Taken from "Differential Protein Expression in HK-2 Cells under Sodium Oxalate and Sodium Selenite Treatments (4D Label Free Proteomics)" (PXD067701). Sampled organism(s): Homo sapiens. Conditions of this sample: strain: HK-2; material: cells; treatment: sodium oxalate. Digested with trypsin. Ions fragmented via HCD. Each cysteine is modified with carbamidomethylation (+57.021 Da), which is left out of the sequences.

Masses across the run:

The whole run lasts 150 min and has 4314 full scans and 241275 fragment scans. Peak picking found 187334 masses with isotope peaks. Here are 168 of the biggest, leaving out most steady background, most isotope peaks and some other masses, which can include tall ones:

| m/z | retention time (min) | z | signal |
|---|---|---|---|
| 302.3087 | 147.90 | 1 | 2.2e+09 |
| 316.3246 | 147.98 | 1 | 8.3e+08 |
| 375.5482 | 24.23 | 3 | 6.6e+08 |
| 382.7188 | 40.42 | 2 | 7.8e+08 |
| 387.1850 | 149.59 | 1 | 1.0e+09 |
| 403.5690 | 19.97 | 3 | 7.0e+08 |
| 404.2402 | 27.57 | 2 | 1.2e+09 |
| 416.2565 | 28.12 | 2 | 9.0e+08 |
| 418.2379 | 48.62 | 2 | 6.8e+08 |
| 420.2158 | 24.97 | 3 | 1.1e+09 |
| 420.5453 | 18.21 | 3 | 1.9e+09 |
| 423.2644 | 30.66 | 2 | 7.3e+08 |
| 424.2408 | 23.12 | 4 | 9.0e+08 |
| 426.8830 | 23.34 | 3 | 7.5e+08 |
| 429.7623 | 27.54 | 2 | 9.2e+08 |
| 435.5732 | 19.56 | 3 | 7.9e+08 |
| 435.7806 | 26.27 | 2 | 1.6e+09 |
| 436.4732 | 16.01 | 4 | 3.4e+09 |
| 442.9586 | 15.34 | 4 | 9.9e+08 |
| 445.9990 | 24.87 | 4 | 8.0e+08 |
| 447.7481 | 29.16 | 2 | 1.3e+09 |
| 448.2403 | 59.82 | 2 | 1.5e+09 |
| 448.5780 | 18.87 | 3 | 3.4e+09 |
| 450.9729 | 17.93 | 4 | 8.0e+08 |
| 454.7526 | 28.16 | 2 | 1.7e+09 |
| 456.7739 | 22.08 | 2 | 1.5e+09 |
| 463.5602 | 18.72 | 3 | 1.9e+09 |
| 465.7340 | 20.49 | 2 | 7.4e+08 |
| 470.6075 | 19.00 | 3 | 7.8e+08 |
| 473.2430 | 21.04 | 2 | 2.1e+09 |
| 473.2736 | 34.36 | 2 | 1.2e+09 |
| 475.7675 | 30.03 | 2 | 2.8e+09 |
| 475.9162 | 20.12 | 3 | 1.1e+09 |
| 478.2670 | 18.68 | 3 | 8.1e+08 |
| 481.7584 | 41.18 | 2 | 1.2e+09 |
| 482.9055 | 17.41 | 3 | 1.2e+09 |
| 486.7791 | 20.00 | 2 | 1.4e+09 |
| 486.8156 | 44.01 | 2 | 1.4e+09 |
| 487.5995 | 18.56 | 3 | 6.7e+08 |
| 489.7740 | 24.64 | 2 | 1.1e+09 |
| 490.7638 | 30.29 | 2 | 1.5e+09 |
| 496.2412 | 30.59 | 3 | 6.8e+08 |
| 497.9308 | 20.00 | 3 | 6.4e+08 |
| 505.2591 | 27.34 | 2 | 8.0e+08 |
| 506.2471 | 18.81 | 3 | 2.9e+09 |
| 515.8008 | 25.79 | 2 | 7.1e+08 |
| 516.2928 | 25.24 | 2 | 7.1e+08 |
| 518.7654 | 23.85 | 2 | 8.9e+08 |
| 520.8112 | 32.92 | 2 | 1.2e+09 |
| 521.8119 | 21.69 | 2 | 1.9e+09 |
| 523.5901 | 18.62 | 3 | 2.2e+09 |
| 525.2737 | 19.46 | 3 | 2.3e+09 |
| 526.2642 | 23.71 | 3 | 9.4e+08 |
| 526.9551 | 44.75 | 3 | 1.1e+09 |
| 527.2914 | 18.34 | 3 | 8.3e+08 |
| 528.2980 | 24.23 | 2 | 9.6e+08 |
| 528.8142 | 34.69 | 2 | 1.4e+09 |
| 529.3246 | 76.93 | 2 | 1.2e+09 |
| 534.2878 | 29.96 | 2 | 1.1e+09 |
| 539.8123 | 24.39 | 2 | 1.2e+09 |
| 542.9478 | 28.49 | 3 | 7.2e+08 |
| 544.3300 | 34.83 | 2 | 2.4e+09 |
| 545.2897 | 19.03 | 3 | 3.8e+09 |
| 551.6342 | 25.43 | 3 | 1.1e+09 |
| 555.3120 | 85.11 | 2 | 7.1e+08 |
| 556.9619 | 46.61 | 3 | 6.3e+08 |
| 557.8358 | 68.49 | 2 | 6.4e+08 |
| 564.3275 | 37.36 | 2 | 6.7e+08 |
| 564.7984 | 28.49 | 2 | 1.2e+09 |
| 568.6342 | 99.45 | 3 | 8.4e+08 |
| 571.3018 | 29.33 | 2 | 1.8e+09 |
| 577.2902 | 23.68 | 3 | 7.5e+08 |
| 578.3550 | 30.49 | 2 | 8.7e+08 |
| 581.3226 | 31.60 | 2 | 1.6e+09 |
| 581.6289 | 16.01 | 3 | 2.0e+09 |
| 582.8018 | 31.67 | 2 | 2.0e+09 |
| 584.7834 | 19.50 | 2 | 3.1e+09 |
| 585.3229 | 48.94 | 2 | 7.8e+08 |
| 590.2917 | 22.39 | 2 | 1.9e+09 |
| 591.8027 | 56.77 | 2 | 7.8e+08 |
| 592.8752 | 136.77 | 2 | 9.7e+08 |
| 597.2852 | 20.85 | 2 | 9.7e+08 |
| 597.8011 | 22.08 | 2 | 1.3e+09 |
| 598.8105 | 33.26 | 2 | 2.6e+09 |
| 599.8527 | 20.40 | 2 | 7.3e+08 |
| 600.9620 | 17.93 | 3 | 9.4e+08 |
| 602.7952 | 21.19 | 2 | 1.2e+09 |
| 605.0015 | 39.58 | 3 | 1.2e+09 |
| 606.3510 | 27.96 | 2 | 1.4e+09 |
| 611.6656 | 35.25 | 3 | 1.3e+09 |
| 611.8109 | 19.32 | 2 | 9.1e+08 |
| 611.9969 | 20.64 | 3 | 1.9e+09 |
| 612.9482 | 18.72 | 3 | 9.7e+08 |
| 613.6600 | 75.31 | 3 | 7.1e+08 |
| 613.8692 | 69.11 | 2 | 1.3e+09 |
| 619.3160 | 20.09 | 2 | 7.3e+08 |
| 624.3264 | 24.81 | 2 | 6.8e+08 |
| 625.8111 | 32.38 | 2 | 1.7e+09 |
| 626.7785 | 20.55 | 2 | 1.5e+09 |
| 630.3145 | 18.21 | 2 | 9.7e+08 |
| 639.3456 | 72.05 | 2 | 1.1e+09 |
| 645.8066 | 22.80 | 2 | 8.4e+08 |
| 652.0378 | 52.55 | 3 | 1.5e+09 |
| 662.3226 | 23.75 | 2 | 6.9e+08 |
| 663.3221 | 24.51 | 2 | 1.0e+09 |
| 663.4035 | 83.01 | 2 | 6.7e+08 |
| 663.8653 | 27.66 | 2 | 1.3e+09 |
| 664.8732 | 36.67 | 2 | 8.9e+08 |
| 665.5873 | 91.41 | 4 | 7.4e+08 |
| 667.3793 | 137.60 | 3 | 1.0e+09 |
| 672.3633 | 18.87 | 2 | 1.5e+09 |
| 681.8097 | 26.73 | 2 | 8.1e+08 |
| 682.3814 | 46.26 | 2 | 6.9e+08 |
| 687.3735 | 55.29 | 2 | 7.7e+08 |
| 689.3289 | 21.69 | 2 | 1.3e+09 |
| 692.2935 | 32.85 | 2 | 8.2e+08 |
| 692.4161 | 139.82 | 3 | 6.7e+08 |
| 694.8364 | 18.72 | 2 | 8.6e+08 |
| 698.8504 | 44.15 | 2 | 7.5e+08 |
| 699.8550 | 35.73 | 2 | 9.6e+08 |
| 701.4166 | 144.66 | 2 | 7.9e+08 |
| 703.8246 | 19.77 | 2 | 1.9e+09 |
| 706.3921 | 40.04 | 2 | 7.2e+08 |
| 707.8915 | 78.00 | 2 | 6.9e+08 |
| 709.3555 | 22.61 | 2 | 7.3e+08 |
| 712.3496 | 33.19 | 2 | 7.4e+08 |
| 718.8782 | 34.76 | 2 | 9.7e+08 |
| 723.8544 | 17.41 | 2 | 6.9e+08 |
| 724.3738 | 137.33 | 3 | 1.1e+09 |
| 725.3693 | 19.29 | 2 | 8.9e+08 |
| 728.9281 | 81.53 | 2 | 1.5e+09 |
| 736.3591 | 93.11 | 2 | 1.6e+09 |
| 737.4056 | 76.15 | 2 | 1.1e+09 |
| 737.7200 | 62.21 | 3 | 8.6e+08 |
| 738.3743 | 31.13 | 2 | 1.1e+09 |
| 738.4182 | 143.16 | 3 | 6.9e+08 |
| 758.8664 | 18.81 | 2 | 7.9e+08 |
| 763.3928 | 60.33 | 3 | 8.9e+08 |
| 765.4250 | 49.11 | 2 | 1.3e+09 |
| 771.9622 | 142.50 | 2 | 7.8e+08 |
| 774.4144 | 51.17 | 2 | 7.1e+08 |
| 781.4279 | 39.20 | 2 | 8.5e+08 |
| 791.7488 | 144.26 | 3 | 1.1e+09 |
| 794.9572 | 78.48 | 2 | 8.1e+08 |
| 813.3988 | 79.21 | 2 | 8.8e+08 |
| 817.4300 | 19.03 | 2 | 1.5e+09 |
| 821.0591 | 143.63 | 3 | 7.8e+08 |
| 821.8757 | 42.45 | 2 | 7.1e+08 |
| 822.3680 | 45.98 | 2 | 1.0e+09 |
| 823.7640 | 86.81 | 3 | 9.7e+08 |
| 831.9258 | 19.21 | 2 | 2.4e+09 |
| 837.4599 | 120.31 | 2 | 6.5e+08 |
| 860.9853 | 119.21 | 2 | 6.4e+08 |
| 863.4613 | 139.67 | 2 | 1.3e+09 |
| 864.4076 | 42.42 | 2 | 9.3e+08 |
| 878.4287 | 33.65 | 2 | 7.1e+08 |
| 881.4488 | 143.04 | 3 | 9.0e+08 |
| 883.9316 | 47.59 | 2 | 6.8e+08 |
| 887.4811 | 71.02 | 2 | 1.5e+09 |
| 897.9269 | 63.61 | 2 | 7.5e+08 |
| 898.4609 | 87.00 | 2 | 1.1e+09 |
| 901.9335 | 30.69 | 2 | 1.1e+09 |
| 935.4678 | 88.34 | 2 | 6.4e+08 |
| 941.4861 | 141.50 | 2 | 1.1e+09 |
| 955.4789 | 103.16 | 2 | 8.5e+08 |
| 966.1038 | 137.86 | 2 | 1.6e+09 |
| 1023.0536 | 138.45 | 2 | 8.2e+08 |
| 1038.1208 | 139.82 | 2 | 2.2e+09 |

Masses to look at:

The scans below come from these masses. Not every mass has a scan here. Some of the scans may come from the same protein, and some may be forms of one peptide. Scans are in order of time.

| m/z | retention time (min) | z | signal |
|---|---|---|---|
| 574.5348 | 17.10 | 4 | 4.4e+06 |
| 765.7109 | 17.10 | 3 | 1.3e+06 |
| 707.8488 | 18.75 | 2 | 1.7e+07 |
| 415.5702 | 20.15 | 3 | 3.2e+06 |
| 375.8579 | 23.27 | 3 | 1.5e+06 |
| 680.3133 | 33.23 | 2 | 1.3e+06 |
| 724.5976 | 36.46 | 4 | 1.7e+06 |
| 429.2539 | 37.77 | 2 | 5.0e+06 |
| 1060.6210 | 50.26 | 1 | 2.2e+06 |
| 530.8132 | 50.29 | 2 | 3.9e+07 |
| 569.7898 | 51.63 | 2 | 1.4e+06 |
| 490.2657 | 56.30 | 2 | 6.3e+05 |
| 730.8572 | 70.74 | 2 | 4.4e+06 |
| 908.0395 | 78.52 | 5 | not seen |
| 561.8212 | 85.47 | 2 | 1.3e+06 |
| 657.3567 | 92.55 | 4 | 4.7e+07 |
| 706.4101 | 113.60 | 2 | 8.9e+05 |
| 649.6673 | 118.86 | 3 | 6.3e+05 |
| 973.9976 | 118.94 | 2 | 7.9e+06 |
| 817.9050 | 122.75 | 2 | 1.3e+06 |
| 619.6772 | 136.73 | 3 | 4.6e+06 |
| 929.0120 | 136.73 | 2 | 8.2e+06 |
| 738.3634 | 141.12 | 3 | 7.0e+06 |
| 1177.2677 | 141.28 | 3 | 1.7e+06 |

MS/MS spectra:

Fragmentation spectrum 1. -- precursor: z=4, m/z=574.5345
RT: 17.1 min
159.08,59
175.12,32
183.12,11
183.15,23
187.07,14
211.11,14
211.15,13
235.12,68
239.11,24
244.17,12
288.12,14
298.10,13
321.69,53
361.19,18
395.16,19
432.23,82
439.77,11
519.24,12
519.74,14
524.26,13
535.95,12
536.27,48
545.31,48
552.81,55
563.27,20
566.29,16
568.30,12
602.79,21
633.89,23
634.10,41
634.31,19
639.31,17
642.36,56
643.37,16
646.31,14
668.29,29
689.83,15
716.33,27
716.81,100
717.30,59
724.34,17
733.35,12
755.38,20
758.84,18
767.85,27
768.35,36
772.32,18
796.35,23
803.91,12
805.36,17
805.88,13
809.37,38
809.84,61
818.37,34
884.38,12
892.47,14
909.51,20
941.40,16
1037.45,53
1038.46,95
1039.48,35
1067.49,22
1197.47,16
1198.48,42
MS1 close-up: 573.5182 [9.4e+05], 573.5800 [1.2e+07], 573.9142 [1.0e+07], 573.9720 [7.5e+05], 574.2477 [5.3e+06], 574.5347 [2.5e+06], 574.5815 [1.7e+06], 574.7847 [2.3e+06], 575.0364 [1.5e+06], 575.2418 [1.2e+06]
Interpreted peaks: y4 432.23, y6 642.36, y6 2+ 321.69, y5 545.31, b13-NH3 2+ 768.35, b14-H2O 2+ 818.37, y1 175.12, b13-H2O 2+ 767.85, b8 1067.49, b9 2+ 602.79, y3 361.19, b12-H2O 2+ 724.34, b5-H2O 639.31, b11 2+ 689.83, b10 2+ 646.31, b12 2+ 733.35
Suggested sequence: IREEELCHHSSSSTPLAADR
How sure: probable
Competing matches: nothing close

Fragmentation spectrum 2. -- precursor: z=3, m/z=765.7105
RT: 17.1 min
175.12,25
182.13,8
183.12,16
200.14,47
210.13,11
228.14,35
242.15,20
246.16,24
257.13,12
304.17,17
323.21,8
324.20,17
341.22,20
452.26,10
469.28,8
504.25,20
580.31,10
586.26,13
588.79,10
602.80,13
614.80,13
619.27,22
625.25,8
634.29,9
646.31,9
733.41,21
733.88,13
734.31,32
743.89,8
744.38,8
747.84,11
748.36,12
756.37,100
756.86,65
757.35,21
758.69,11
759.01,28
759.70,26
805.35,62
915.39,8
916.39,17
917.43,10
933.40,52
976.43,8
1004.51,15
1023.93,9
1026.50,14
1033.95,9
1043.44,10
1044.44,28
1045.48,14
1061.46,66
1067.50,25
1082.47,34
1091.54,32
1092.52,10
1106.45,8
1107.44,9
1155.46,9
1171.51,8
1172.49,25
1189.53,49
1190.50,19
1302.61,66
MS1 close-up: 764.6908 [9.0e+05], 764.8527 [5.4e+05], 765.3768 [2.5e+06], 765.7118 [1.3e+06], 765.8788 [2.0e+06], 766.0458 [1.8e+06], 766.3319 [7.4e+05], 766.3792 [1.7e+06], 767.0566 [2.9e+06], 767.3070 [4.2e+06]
Same neutral mass as scan 1, in a different charge state and at about the same time. Recurring here: that scan's b8, b9 2+, b10 2+ and y1.
Interpreted peaks: y11 1091.54, p-H2O 3+ 759.70, y1 175.12, b8 1067.50, y10 1004.51, y12 2+ 614.80, b9 2+ 602.80, b10 2+ 646.31
Suggested sequence: IREEELCHHSSSSTPLAADR
How sure: uncertain
Competing matches: nothing close

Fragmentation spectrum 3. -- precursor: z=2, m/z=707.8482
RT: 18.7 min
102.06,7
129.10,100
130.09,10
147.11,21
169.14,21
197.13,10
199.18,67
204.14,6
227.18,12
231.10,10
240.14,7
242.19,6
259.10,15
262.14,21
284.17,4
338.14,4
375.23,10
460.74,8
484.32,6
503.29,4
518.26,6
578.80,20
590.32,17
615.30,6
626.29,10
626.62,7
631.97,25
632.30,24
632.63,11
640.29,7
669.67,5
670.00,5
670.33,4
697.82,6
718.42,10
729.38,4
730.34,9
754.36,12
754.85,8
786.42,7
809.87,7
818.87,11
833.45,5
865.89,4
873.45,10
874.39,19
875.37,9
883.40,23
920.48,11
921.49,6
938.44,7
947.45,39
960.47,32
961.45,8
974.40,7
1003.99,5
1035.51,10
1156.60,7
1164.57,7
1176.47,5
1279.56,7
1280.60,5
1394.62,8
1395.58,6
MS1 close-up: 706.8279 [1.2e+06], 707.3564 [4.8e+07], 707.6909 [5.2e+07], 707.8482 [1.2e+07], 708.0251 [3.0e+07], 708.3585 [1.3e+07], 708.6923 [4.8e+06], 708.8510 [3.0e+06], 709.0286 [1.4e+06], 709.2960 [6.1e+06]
Interpreted peaks: y1-H2O 129.10, y10 960.47, y1 147.11, y12 2+ 578.80, b2 259.10, y9 873.45, y1-NH3 130.09, a2 231.10, y12 1156.60, a1 102.06, y8 786.42, y6-NH3 615.30, y2 204.14, y7 729.38, y5 503.29, b3-H2O 338.14
Suggested sequence: EEPVSSGPEEAVGK
How sure: probable
Competing matches: nothing close

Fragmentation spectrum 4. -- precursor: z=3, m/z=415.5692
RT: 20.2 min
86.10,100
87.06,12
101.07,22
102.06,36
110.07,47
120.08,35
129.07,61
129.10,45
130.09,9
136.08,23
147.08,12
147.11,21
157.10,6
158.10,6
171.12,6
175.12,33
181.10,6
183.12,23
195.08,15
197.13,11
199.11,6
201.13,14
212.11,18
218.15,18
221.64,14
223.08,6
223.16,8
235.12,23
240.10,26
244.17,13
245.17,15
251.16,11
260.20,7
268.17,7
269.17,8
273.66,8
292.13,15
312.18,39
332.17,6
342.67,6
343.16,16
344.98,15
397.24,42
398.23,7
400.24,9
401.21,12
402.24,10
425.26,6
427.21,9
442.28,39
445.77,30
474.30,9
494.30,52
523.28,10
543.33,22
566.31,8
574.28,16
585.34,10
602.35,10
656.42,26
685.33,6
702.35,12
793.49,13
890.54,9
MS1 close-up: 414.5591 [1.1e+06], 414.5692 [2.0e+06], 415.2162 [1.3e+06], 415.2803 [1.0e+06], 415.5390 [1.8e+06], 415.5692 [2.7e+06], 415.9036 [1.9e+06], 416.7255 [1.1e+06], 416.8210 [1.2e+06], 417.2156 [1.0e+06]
Interpreted peaks: imm(L/I) 86.10, y9 2+ 494.30, imm(H) 110.07, y7 2+ 397.24, y4 442.28, a1 102.06, y1 175.12, y8 2+ 445.77, b2-H2O 240.10, y6 656.42, int. PH 235.12, y5 543.33, imm(Q) 101.07, y4 2+ 221.64, y7 793.49, int. HL 251.16, y8 890.54, int. HL-CO 223.16, int. PGI 268.17, y1-NH3 158.10, int. GI 171.12, int. TP 199.11, y4-NH3 425.26, int. TP-H2O 181.10
Suggested sequence: EQPPHLTPGIR
How sure: secure
Competing matches: nothing close

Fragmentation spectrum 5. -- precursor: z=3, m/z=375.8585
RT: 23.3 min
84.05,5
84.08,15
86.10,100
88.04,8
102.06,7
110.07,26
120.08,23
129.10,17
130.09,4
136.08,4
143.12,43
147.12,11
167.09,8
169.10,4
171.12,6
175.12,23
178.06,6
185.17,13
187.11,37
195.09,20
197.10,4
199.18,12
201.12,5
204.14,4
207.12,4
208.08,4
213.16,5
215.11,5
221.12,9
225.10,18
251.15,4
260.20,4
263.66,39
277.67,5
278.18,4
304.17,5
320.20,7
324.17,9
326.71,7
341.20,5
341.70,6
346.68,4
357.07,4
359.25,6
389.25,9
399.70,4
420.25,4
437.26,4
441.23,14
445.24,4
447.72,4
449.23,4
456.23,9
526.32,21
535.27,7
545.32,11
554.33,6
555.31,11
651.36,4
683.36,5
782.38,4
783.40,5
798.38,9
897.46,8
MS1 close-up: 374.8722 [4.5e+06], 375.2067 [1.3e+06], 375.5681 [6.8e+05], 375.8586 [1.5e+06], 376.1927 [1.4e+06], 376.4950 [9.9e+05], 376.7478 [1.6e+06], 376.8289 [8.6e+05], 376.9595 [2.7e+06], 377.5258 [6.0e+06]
Interpreted peaks: imm(L/I) 86.10, a2 187.11, imm(H) 110.07, y1 175.12, y4 545.32, y7 2+ 456.23, a1 88.04, y5 2+ 341.70, y3 359.25, b2 215.11, y7-NH3 2+ 447.72
Suggested sequence: DVDNHWALR
How sure: uncertain
Competing matches: nothing close

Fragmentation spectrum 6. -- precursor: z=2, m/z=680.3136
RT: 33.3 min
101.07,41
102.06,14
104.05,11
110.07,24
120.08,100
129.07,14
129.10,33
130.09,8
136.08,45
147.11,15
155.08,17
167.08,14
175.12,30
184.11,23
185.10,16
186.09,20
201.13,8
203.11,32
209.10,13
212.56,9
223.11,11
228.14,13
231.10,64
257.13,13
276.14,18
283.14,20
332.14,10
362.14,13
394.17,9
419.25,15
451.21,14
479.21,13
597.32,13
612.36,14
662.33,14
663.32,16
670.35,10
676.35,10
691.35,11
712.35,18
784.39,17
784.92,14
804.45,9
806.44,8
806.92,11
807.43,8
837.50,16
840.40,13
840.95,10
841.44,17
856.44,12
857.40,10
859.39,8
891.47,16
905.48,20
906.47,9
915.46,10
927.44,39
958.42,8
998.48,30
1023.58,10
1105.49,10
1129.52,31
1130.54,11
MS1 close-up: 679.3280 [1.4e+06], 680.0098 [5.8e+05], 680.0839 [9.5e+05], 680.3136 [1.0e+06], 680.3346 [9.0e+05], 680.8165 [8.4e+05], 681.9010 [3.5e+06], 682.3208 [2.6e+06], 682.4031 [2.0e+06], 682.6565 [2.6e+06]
Interpreted peaks: imm(F) 120.08, b2 231.10, imm(Q) 101.07, y7 927.44, a2 203.11, y9 1129.52, y8 998.48, y1 175.12, y5 712.35, imm(E) 102.06, b3 362.14, y6 840.40, y4 597.32, imm(M) 104.05
Suggested sequence: TEMASQDFFQR
How sure: secure
Competing matches: nothing close

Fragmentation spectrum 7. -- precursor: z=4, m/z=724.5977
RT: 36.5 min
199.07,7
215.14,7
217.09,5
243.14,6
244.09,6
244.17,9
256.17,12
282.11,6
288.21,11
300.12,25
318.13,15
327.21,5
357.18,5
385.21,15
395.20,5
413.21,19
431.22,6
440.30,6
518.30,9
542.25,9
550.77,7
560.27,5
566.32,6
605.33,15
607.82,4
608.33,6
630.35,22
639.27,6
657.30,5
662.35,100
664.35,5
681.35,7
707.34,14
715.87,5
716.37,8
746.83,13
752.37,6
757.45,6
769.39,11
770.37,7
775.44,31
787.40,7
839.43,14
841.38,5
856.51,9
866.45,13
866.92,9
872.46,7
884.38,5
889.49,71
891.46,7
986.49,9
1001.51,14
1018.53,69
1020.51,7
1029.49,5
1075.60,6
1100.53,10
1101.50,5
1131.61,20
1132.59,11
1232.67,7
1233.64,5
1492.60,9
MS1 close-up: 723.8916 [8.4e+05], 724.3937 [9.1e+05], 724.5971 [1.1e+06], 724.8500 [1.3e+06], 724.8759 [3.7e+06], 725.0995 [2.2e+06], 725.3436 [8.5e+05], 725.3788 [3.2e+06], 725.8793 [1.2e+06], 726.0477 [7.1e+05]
Interpreted peaks: b3 256.17, y2 244.17, y12 1492.60, y15 2+ 884.38
Suggested sequence: LAALALASSENSSSTPEECEEMSEKPK
How sure: uncertain
Competing matches: nothing close

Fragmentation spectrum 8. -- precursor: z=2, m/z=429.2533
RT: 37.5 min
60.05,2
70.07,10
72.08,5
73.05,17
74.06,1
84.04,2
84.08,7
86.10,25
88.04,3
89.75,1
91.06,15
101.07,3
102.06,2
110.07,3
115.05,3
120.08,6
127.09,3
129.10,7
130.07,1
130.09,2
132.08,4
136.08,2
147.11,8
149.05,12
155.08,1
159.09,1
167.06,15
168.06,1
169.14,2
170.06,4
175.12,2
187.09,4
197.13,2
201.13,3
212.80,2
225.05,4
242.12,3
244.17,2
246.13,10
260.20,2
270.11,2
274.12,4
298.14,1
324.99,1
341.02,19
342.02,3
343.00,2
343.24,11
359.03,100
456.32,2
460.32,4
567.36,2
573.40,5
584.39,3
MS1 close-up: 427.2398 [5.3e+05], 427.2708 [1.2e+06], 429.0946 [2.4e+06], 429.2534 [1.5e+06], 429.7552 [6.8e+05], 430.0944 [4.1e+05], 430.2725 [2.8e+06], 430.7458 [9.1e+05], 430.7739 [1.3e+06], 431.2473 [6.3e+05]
Interpreted peaks: imm(L/I) 86.10, y3 343.24, a2 246.13, imm(P) 70.07, y1 147.11, y1-H2O 129.10, imm(K-NH3) 84.08, imm(V) 72.08, b2 274.12, y5 584.39, imm(Q) 101.07, y5-NH3 567.36, y1-NH3 130.09, y4 456.32, imm(Q-NH3) 84.04, imm(S) 60.05, imm(W) 159.09
Suggested sequence: WSQLPVK
How sure: secure
Competing matches: nothing close

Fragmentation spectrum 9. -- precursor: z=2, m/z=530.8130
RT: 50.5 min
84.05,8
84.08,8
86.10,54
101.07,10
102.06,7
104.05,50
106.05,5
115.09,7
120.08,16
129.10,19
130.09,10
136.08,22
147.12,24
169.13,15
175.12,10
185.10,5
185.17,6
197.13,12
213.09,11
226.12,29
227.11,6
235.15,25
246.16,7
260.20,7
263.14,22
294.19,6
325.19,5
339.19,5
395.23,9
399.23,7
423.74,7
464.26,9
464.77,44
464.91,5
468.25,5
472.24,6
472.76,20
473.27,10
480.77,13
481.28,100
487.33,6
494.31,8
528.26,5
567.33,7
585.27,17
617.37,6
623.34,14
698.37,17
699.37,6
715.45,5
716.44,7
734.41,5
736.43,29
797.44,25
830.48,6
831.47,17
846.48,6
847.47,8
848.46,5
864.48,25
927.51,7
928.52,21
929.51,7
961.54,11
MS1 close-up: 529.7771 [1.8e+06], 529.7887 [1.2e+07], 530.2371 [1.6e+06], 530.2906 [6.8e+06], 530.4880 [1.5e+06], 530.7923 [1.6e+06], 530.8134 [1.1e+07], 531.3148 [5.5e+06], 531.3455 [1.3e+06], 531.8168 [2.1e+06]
Interpreted peaks: y8 2+ 481.28, imm(L/I) 86.10, y7 864.48, y1 147.12, imm(Y) 136.08, y8-NH3 2+ 472.76, y1-H2O 129.10, a2 169.13, b2 197.13, y8 961.54, y1-NH3 130.09, imm(K-NH3) 84.08, y7-NH3 847.47, y7-H2O 2+ 423.74, y2 260.20, y7-H2O 846.48, y4 487.33
Suggested sequence: VPDVYLNLK
How sure: probable
Competing matches: nothing close

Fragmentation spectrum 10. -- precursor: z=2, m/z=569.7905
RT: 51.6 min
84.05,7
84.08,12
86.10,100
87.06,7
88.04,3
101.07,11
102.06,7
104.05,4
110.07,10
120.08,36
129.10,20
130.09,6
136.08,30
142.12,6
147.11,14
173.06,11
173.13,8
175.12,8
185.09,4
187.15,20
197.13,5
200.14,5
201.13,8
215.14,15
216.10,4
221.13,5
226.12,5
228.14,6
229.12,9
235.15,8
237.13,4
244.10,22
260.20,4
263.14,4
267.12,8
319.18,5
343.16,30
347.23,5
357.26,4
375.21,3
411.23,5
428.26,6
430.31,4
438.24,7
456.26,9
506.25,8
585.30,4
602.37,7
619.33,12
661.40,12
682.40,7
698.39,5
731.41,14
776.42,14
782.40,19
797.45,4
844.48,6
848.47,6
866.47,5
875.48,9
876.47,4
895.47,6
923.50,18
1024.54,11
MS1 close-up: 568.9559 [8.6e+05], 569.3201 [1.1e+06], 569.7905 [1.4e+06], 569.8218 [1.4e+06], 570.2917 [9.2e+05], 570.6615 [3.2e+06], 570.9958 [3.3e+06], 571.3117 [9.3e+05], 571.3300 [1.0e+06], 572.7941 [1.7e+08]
Interpreted peaks: imm(L/I) 86.10, imm(Y) 136.08, b3 244.10, y6 782.40, y5 619.33, b2 173.06, y4 506.25, y1 175.12, imm(E-H2O) 84.05, imm(E) 102.06, imm(M) 104.05, a3 216.10, y3 375.21, a1 88.04
Suggested sequence: DGALYLMAER
How sure: favoured
Competing matches: nothing close

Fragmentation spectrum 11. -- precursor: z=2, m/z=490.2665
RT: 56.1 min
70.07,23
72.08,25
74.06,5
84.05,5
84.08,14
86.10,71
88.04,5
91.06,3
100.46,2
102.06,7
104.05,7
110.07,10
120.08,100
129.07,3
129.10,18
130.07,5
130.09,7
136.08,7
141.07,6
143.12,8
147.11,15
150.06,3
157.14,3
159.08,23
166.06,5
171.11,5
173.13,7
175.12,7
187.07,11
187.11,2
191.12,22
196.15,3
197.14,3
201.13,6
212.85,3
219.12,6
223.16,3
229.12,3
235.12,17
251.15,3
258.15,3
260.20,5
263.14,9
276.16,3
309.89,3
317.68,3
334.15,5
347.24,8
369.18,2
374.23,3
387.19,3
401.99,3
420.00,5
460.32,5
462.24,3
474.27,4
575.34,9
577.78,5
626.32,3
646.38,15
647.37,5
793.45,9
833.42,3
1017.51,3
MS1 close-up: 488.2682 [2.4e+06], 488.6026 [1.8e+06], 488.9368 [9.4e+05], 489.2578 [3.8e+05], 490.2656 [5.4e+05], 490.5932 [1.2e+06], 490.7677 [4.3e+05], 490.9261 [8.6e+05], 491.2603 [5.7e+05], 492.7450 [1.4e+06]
Interpreted peaks: imm(F) 120.08, imm(L/I) 86.10, a2 159.08, int. AF-CO 191.12, y1-H2O 129.10, y1 147.11, y6 646.38, imm(K-NH3) 84.08, b2 187.07, y5 575.34, y7 793.45, y3 347.24, y1-NH3 130.09, int. LS-CO 173.13, int. AF 219.12, int. LS 201.13, y2 260.20, a1 88.04, y4 460.32, b3 334.15, int. DL 229.12, b8 833.42, int. ADLS 387.19
Suggested sequence: DAFADLSLK
How sure: secure
Competing matches: nothing close

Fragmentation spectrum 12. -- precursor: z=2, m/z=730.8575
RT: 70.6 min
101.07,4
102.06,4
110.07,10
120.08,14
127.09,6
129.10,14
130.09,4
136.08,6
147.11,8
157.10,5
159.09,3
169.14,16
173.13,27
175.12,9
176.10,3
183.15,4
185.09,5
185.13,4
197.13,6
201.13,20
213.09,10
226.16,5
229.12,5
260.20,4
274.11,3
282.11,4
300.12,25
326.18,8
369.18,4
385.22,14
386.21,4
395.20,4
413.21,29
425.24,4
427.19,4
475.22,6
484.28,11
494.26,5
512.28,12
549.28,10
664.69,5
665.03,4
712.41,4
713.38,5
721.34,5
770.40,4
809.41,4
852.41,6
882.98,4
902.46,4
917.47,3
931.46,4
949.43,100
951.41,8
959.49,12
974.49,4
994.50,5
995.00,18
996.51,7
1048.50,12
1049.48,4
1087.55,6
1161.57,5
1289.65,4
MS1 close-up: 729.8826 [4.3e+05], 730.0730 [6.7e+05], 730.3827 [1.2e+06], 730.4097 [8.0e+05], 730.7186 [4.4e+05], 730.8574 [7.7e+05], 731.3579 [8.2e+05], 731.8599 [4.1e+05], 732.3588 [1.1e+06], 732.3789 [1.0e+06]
Interpreted peaks: y8 949.43, b4 413.21, b3 300.12, y9 1048.50, b5 512.28, a5 484.28, y4 549.28, y1 175.12, int. PDL 326.18, y8 2+ 475.22, b5-H2O 494.26, b2 185.09, a2 157.10, int. PDLV 425.24, b4-H2O 395.20, b3-H2O 282.11, imm(W) 159.09
Suggested sequence: SPDLVPMGDWTSR
How sure: secure
Competing matches: nothing close

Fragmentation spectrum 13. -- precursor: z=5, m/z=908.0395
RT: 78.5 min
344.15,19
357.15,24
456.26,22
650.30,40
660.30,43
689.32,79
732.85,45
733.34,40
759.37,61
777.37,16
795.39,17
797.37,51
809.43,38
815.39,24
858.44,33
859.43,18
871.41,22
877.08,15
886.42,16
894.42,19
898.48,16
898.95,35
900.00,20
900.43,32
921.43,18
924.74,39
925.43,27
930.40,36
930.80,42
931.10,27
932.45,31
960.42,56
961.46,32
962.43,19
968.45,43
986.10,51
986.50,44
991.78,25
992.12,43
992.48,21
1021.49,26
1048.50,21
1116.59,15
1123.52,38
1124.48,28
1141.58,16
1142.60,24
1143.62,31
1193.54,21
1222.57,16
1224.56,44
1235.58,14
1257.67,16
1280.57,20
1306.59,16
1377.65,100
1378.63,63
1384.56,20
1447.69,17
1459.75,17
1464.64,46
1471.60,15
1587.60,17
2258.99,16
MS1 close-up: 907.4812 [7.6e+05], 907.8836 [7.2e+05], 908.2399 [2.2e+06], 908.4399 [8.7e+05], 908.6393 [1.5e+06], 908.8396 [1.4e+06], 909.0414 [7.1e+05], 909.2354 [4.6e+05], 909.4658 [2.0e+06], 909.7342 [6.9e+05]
Interpreted peaks: y13 1377.65, y13 2+ 689.32, y7 759.37, y14 1464.64, b16 2+ 968.45, y6 660.30, y8 858.44, y9 1021.49, b14 2+ 871.41, y11 1193.54, y12 1280.57, b21-NH3 2+ 1306.59, b19 3+ 777.37, b21 3+ 877.08
Suggested sequence: QWDADKFEHIQTLEGHHQEIWCLAVSPSGDYVVSSSHDK
How sure: probable
Competing matches: nothing close

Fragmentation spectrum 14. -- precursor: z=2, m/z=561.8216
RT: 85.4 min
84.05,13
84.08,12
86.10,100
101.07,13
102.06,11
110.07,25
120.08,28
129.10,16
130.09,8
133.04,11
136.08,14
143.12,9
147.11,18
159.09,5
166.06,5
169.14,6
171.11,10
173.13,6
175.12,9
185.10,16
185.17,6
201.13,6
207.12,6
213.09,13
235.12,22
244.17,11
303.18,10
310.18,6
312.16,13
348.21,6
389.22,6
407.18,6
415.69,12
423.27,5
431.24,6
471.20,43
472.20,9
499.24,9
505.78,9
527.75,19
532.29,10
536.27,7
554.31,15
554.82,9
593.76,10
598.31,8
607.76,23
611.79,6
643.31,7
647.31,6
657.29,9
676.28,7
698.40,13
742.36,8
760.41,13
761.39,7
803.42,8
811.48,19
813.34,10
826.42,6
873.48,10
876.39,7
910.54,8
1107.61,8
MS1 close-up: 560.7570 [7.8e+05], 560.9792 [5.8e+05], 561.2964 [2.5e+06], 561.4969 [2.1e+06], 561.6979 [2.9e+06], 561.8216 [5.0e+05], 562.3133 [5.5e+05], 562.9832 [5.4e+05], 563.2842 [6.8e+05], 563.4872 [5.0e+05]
Interpreted peaks: imm(L/I) 86.10, imm(F) 120.08, y6 811.48, y1 147.11, a2 185.10, y1-H2O 129.10, b5-H2O 554.31, imm(Y) 136.08, imm(Q-NH3) 84.05, imm(Q) 101.07, b3 312.16, y5 698.40, b2 213.09, imm(K-NH3) 84.08, y1-NH3 130.09, y7 910.54, int. LFQ 389.22, y2 310.18, y3 423.27
Suggested sequence: DPVLFQLYK
How sure: secure
Competing matches: nothing close

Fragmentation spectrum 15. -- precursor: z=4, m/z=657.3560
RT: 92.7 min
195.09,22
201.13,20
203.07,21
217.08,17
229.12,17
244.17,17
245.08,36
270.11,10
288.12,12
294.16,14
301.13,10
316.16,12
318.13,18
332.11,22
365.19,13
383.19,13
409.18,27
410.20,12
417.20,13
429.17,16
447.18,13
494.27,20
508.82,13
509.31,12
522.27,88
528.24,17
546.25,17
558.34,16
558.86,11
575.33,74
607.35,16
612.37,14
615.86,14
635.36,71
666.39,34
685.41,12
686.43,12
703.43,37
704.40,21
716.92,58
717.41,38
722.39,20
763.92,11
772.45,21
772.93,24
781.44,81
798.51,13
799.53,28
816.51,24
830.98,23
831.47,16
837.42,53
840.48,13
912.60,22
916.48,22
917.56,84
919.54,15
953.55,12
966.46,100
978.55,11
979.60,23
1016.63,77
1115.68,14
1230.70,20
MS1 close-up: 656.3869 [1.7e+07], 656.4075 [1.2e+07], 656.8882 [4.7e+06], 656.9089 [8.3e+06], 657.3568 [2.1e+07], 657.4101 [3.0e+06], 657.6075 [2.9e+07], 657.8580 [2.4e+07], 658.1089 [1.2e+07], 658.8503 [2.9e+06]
Interpreted peaks: -
Suggested sequence: unassigned

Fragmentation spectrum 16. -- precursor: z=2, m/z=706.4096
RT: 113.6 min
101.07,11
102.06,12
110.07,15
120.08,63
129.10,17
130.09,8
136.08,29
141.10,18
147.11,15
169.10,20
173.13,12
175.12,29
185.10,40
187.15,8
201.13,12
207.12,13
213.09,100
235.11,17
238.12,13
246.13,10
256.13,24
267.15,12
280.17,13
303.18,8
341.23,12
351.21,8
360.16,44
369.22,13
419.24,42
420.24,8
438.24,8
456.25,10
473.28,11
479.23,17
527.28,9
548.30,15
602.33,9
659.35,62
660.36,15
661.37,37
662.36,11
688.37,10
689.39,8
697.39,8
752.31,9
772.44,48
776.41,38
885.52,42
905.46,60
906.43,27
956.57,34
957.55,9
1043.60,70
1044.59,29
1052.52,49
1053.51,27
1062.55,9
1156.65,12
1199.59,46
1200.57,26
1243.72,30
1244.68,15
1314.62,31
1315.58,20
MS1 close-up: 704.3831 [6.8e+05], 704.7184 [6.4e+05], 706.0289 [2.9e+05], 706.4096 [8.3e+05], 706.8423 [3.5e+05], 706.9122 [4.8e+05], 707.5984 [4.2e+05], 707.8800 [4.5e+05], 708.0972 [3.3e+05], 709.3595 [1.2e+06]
Interpreted peaks: y11 1043.60, y7 659.35, y8 772.44, y9 885.52, y10 956.57, y13 1243.72, y1 175.12, b3 256.13, b2 169.10, a2 141.10, b3-H2O 238.12, b4 369.22, y12 1156.65, imm(E) 102.06, y14-NH3 2+ 662.36, y5 473.28, b5 456.25, y6 602.33, b6 527.28, b4-H2O 351.21, b5-H2O 438.24, p-H2O 2+ 697.39, y3 303.18
Suggested sequence: APSLSALIGEAVGAR
How sure: secure
Competing matches: nothing close

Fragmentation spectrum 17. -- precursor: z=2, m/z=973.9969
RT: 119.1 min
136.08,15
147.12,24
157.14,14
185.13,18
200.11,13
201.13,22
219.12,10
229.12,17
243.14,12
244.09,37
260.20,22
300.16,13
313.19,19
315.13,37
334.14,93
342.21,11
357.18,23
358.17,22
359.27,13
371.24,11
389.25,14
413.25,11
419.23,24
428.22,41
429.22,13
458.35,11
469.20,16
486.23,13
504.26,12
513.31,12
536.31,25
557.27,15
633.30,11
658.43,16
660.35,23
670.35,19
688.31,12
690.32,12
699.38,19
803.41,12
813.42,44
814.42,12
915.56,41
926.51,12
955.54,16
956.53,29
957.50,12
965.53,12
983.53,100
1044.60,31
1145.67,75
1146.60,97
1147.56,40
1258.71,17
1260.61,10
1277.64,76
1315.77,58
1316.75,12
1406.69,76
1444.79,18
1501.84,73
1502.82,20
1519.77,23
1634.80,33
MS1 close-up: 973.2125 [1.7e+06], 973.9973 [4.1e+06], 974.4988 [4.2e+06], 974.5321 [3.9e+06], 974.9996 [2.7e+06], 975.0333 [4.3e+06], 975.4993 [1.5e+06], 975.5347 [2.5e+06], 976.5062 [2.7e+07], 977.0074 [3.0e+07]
Interpreted peaks: y8 983.53, y9 1146.60, y10 1277.64, y11 1406.69, y6 813.42, b4 428.22, int. AQD 315.13, y13 1634.80, y4 536.31, y1 147.12, y12 1519.77, int. QDL 357.18, int. DLE 358.17, y2 260.20, y5 699.38, b6 670.35, b3 313.19, b2 185.13, imm(Y) 136.08, y3 389.25, a2 157.14, y7 926.51, y8-H2O 965.53, y3-H2O 371.24, y10-NH3 1260.61
Suggested sequence: IAQDLEMYGINYFEIK
How sure: secure
Competing matches: nothing close

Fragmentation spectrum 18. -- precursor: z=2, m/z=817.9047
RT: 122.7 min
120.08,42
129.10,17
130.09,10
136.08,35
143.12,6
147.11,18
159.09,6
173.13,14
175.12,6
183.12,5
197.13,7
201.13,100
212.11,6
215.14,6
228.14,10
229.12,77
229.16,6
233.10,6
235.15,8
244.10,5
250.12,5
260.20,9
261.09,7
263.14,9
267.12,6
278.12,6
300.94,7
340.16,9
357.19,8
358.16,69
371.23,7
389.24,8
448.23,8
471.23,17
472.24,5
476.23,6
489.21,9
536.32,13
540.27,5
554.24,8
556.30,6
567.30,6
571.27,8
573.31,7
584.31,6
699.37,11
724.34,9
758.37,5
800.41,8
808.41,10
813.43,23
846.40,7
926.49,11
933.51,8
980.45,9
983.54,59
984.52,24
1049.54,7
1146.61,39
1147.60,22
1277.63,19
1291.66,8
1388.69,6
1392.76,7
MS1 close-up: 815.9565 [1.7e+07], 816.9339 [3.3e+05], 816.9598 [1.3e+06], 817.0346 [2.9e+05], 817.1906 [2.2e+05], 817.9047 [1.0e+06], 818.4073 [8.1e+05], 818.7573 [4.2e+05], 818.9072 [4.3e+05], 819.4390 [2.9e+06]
Relative to scan 17, the neutral mass is about 312.18 Da lighter. Recurring here: scan 17's y3, y4, y5, y6, y7, y8, y9 and y10. Moved by the same mass: scan 17's b6 to 358.16 (b3 here).
Interpreted peaks: a2 201.13, b2 229.12, b3 358.16, y8 983.54, imm(F) 120.08, y9 1146.61, imm(Y) 136.08, y6 813.43, y10 1277.63, y1 147.11, y1-H2O 129.10, y4 536.32, y5 699.37, y7 926.49, y1-NH3 130.09, int. IN 228.14, y2 260.20, b4 489.21, b3-H2O 340.16, y3 389.24, int. YGIN 448.23, int. EM 261.09, y3-H2O 371.23, int. NY 278.12, y11-H2O 1388.69, int. NY-CO 250.12
Suggested sequence: DLEMYGINYFEIK
How sure: secure
Competing matches: nothing close

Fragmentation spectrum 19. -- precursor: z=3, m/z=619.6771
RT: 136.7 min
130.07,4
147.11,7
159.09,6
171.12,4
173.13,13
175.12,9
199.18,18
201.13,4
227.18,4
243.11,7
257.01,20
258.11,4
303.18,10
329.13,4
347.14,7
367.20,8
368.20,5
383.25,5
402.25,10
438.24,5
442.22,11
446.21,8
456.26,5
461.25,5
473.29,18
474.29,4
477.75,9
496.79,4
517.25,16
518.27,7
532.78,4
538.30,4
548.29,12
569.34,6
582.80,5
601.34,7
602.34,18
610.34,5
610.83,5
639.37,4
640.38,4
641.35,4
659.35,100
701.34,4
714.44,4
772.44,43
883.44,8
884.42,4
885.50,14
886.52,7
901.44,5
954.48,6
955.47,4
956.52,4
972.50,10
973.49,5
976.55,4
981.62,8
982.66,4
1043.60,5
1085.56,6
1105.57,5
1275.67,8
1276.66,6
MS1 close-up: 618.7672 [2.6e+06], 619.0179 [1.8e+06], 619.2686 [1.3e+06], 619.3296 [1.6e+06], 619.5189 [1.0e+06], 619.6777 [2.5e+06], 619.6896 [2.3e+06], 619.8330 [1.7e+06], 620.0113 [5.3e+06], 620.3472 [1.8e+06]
Compared with scan 16, the neutral mass is about 445.20 Da heavier. Shared peaks include that scan's y1, y3, y5, y6, y7, y8 and y11. Shifted by that mass: scan 16's b3 to 701.34 (b7 here), b5 to 901.44 (b9 here), b6 to 972.50 (b10 here).
Interpreted peaks: y7 659.35, y8 772.44, y5 473.29, y6 602.34, int. LI-CO 199.18, b5 517.25, int. SL-CO 173.13, y3 303.18, y4 402.25, b10 972.50, y1 175.12, b9-H2O 883.44, b4 446.21, b3 347.14, b11 1085.56, int. PSLSAL 569.34, b10-H2O 954.48, y5-NH3 456.26, b9 901.44, y11 1043.60, int. VA 171.12, int. GEA 258.11, b3-H2O 329.13, b10-NH3 955.47, int. LI 227.18, y7-H2O 641.35, b9-NH3 884.42, b7 701.34, int. SL 201.13
Suggested sequence: MSQVAPSLSALIGEAVGAR
How sure: secure
Competing matches: nothing close

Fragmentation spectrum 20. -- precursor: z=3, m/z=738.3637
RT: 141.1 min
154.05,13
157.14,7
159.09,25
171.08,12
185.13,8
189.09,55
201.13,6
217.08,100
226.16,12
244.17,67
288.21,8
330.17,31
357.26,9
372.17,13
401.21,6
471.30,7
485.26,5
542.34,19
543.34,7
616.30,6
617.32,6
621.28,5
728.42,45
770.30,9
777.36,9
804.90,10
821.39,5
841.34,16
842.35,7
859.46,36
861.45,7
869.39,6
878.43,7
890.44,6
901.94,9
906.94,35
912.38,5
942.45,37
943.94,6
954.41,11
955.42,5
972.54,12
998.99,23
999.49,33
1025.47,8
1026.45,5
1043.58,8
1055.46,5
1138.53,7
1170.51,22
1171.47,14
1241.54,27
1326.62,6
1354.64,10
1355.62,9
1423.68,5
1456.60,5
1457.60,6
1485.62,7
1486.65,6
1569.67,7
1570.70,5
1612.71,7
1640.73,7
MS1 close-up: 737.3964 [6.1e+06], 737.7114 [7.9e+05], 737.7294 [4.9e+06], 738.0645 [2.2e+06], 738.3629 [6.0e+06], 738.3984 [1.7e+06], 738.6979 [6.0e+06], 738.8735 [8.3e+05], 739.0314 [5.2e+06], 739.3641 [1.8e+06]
Interpreted peaks: y13 2+ 777.36, y14 1640.73, y15-H2O 2+ 869.39, b17 2+ 955.42
Suggested sequence: LTLEDSGTYECRASNDPKR at M+1
How sure: uncertain
Competing matches: nothing close

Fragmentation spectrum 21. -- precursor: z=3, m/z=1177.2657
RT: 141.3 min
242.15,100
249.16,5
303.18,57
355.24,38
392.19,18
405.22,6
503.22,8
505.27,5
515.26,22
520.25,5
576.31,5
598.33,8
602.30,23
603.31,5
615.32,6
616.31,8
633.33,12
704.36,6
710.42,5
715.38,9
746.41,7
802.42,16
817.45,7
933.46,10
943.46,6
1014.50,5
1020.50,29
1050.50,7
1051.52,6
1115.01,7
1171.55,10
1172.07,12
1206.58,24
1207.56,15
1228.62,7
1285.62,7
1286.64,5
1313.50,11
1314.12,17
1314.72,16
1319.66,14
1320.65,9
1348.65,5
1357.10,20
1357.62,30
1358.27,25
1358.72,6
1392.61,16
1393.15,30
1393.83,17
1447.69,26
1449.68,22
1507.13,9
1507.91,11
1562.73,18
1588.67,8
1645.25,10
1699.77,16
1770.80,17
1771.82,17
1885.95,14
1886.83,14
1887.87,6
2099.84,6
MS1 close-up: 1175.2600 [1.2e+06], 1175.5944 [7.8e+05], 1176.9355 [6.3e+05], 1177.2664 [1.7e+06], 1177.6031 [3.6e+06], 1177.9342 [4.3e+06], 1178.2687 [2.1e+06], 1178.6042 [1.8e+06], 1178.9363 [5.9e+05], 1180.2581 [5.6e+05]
Interpreted peaks: b2 242.15, y2 303.18, b3 355.24, y9 1020.50, y13 1447.69, y10 1206.58, y5 602.30, y4 515.26, int. LYD 392.19, y14 1562.73, y16 1770.80, y7 802.42, y15 1699.77, y11 1319.66, b5 633.33, y8 933.46, y21 2+ 1171.55, y6 715.38, b5-NH3 616.31, y19 2+ 1050.50, y20 2+ 1115.01, b7 817.45, b6 746.41, b5-H2O 615.32, int. QLY 405.22, y25-NH3 2+ 1348.65, int. LYDL 505.27
Suggested sequence: LQLYDLASGNLLETIDAHDGALWSMSLSPDQR
How sure: secure
Competing matches: nothing close

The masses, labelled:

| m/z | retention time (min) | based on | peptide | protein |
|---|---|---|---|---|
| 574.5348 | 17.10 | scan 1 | IREEELCHHSSSSTPLAADR | POM121 |
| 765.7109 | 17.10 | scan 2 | IREEELCHHSSSSTPLAADR (uncertain) | POM121, if the peptide is right |
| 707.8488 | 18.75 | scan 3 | EEPVSSGPEEAVGK | NOP56 |
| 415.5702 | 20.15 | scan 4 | EQPPHLTPGIR | PSPH |
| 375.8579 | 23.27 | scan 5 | DVDNHWALR (uncertain) | TAF6, if the peptide is right |
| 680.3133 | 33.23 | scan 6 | TEMASQDFFQR | AP2A2 |
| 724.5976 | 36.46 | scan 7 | LAALALASSENSSSTPEECEEMSEKPK (uncertain) | NOP56, if the peptide is right |
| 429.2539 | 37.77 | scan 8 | WSQLPVK | CPLANE1 |
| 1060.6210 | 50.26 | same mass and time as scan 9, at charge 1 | VPDVYLNLK | CPLANE1 |
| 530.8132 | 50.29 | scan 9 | VPDVYLNLK | CPLANE1 |
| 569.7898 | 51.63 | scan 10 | DGALYLMAER (uncertain) | GTF2H1, if the peptide is right |
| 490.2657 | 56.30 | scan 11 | DAFADLSLK | ARFIP1 |
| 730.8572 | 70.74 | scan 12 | SPDLVPMGDWTSR | AP2A2 |
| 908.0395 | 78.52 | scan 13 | QWDADKFEHIQTLEGHHQEIWCLAVSPSGDYVVSSSHDK | WDR3 |
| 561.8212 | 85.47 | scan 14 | DPVLFQLYK | GTF2H1 |
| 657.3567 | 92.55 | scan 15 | not assigned | - |
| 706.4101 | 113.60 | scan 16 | APSLSALIGEAVGAR | NOP56 |
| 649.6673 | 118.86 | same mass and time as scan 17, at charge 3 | IAQDLEMYGINYFEIK | EZR |
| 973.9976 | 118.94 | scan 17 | IAQDLEMYGINYFEIK | EZR |
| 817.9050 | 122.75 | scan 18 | DLEMYGINYFEIK | EZR |
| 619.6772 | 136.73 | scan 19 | MSQVAPSLSALIGEAVGAR | NOP56 |
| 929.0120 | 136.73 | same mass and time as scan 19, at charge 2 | MSQVAPSLSALIGEAVGAR | NOP56 |
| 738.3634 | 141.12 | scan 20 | LTLEDSGTYECRASNDPKR at M+1 (uncertain) | NPTN, if the peptide is right |
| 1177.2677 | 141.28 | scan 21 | LQLYDLASGNLLETIDAHDGALWSMSLSPDQR | WDR3 |

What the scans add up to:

- Scans 3, 16 and 19: 3 peptides of Nucleolar protein 56 (NOP56, O00567). These scans cover residues 289-307 and 565-578 of its 594 residues. Scan 7 may belong here too.
- Scans 6 and 12: 2 peptides of AP-2 complex subunit alpha-2 (AP2A2, O94973). These scans cover residues 179-191 and 830-840 of its 939 residues.
- Scans 8 and 9: 2 peptides of Ciliogenesis and planar polarity effector 1 (CPLANE1, Q9H799). These scans cover residues 903-909 and 2575-2583 of its 3197 residues.
- Scans 13 and 21: 2 peptides of WD repeat-containing protein 3 (WDR3, Q9UNX4). These scans cover residues 478-509 and 659-697 of its 943 residues.
- Scans 17 and 18: 2 peptides of Ezrin (EZR, P15311). These scans cover residues 194-209 of its 586 residues.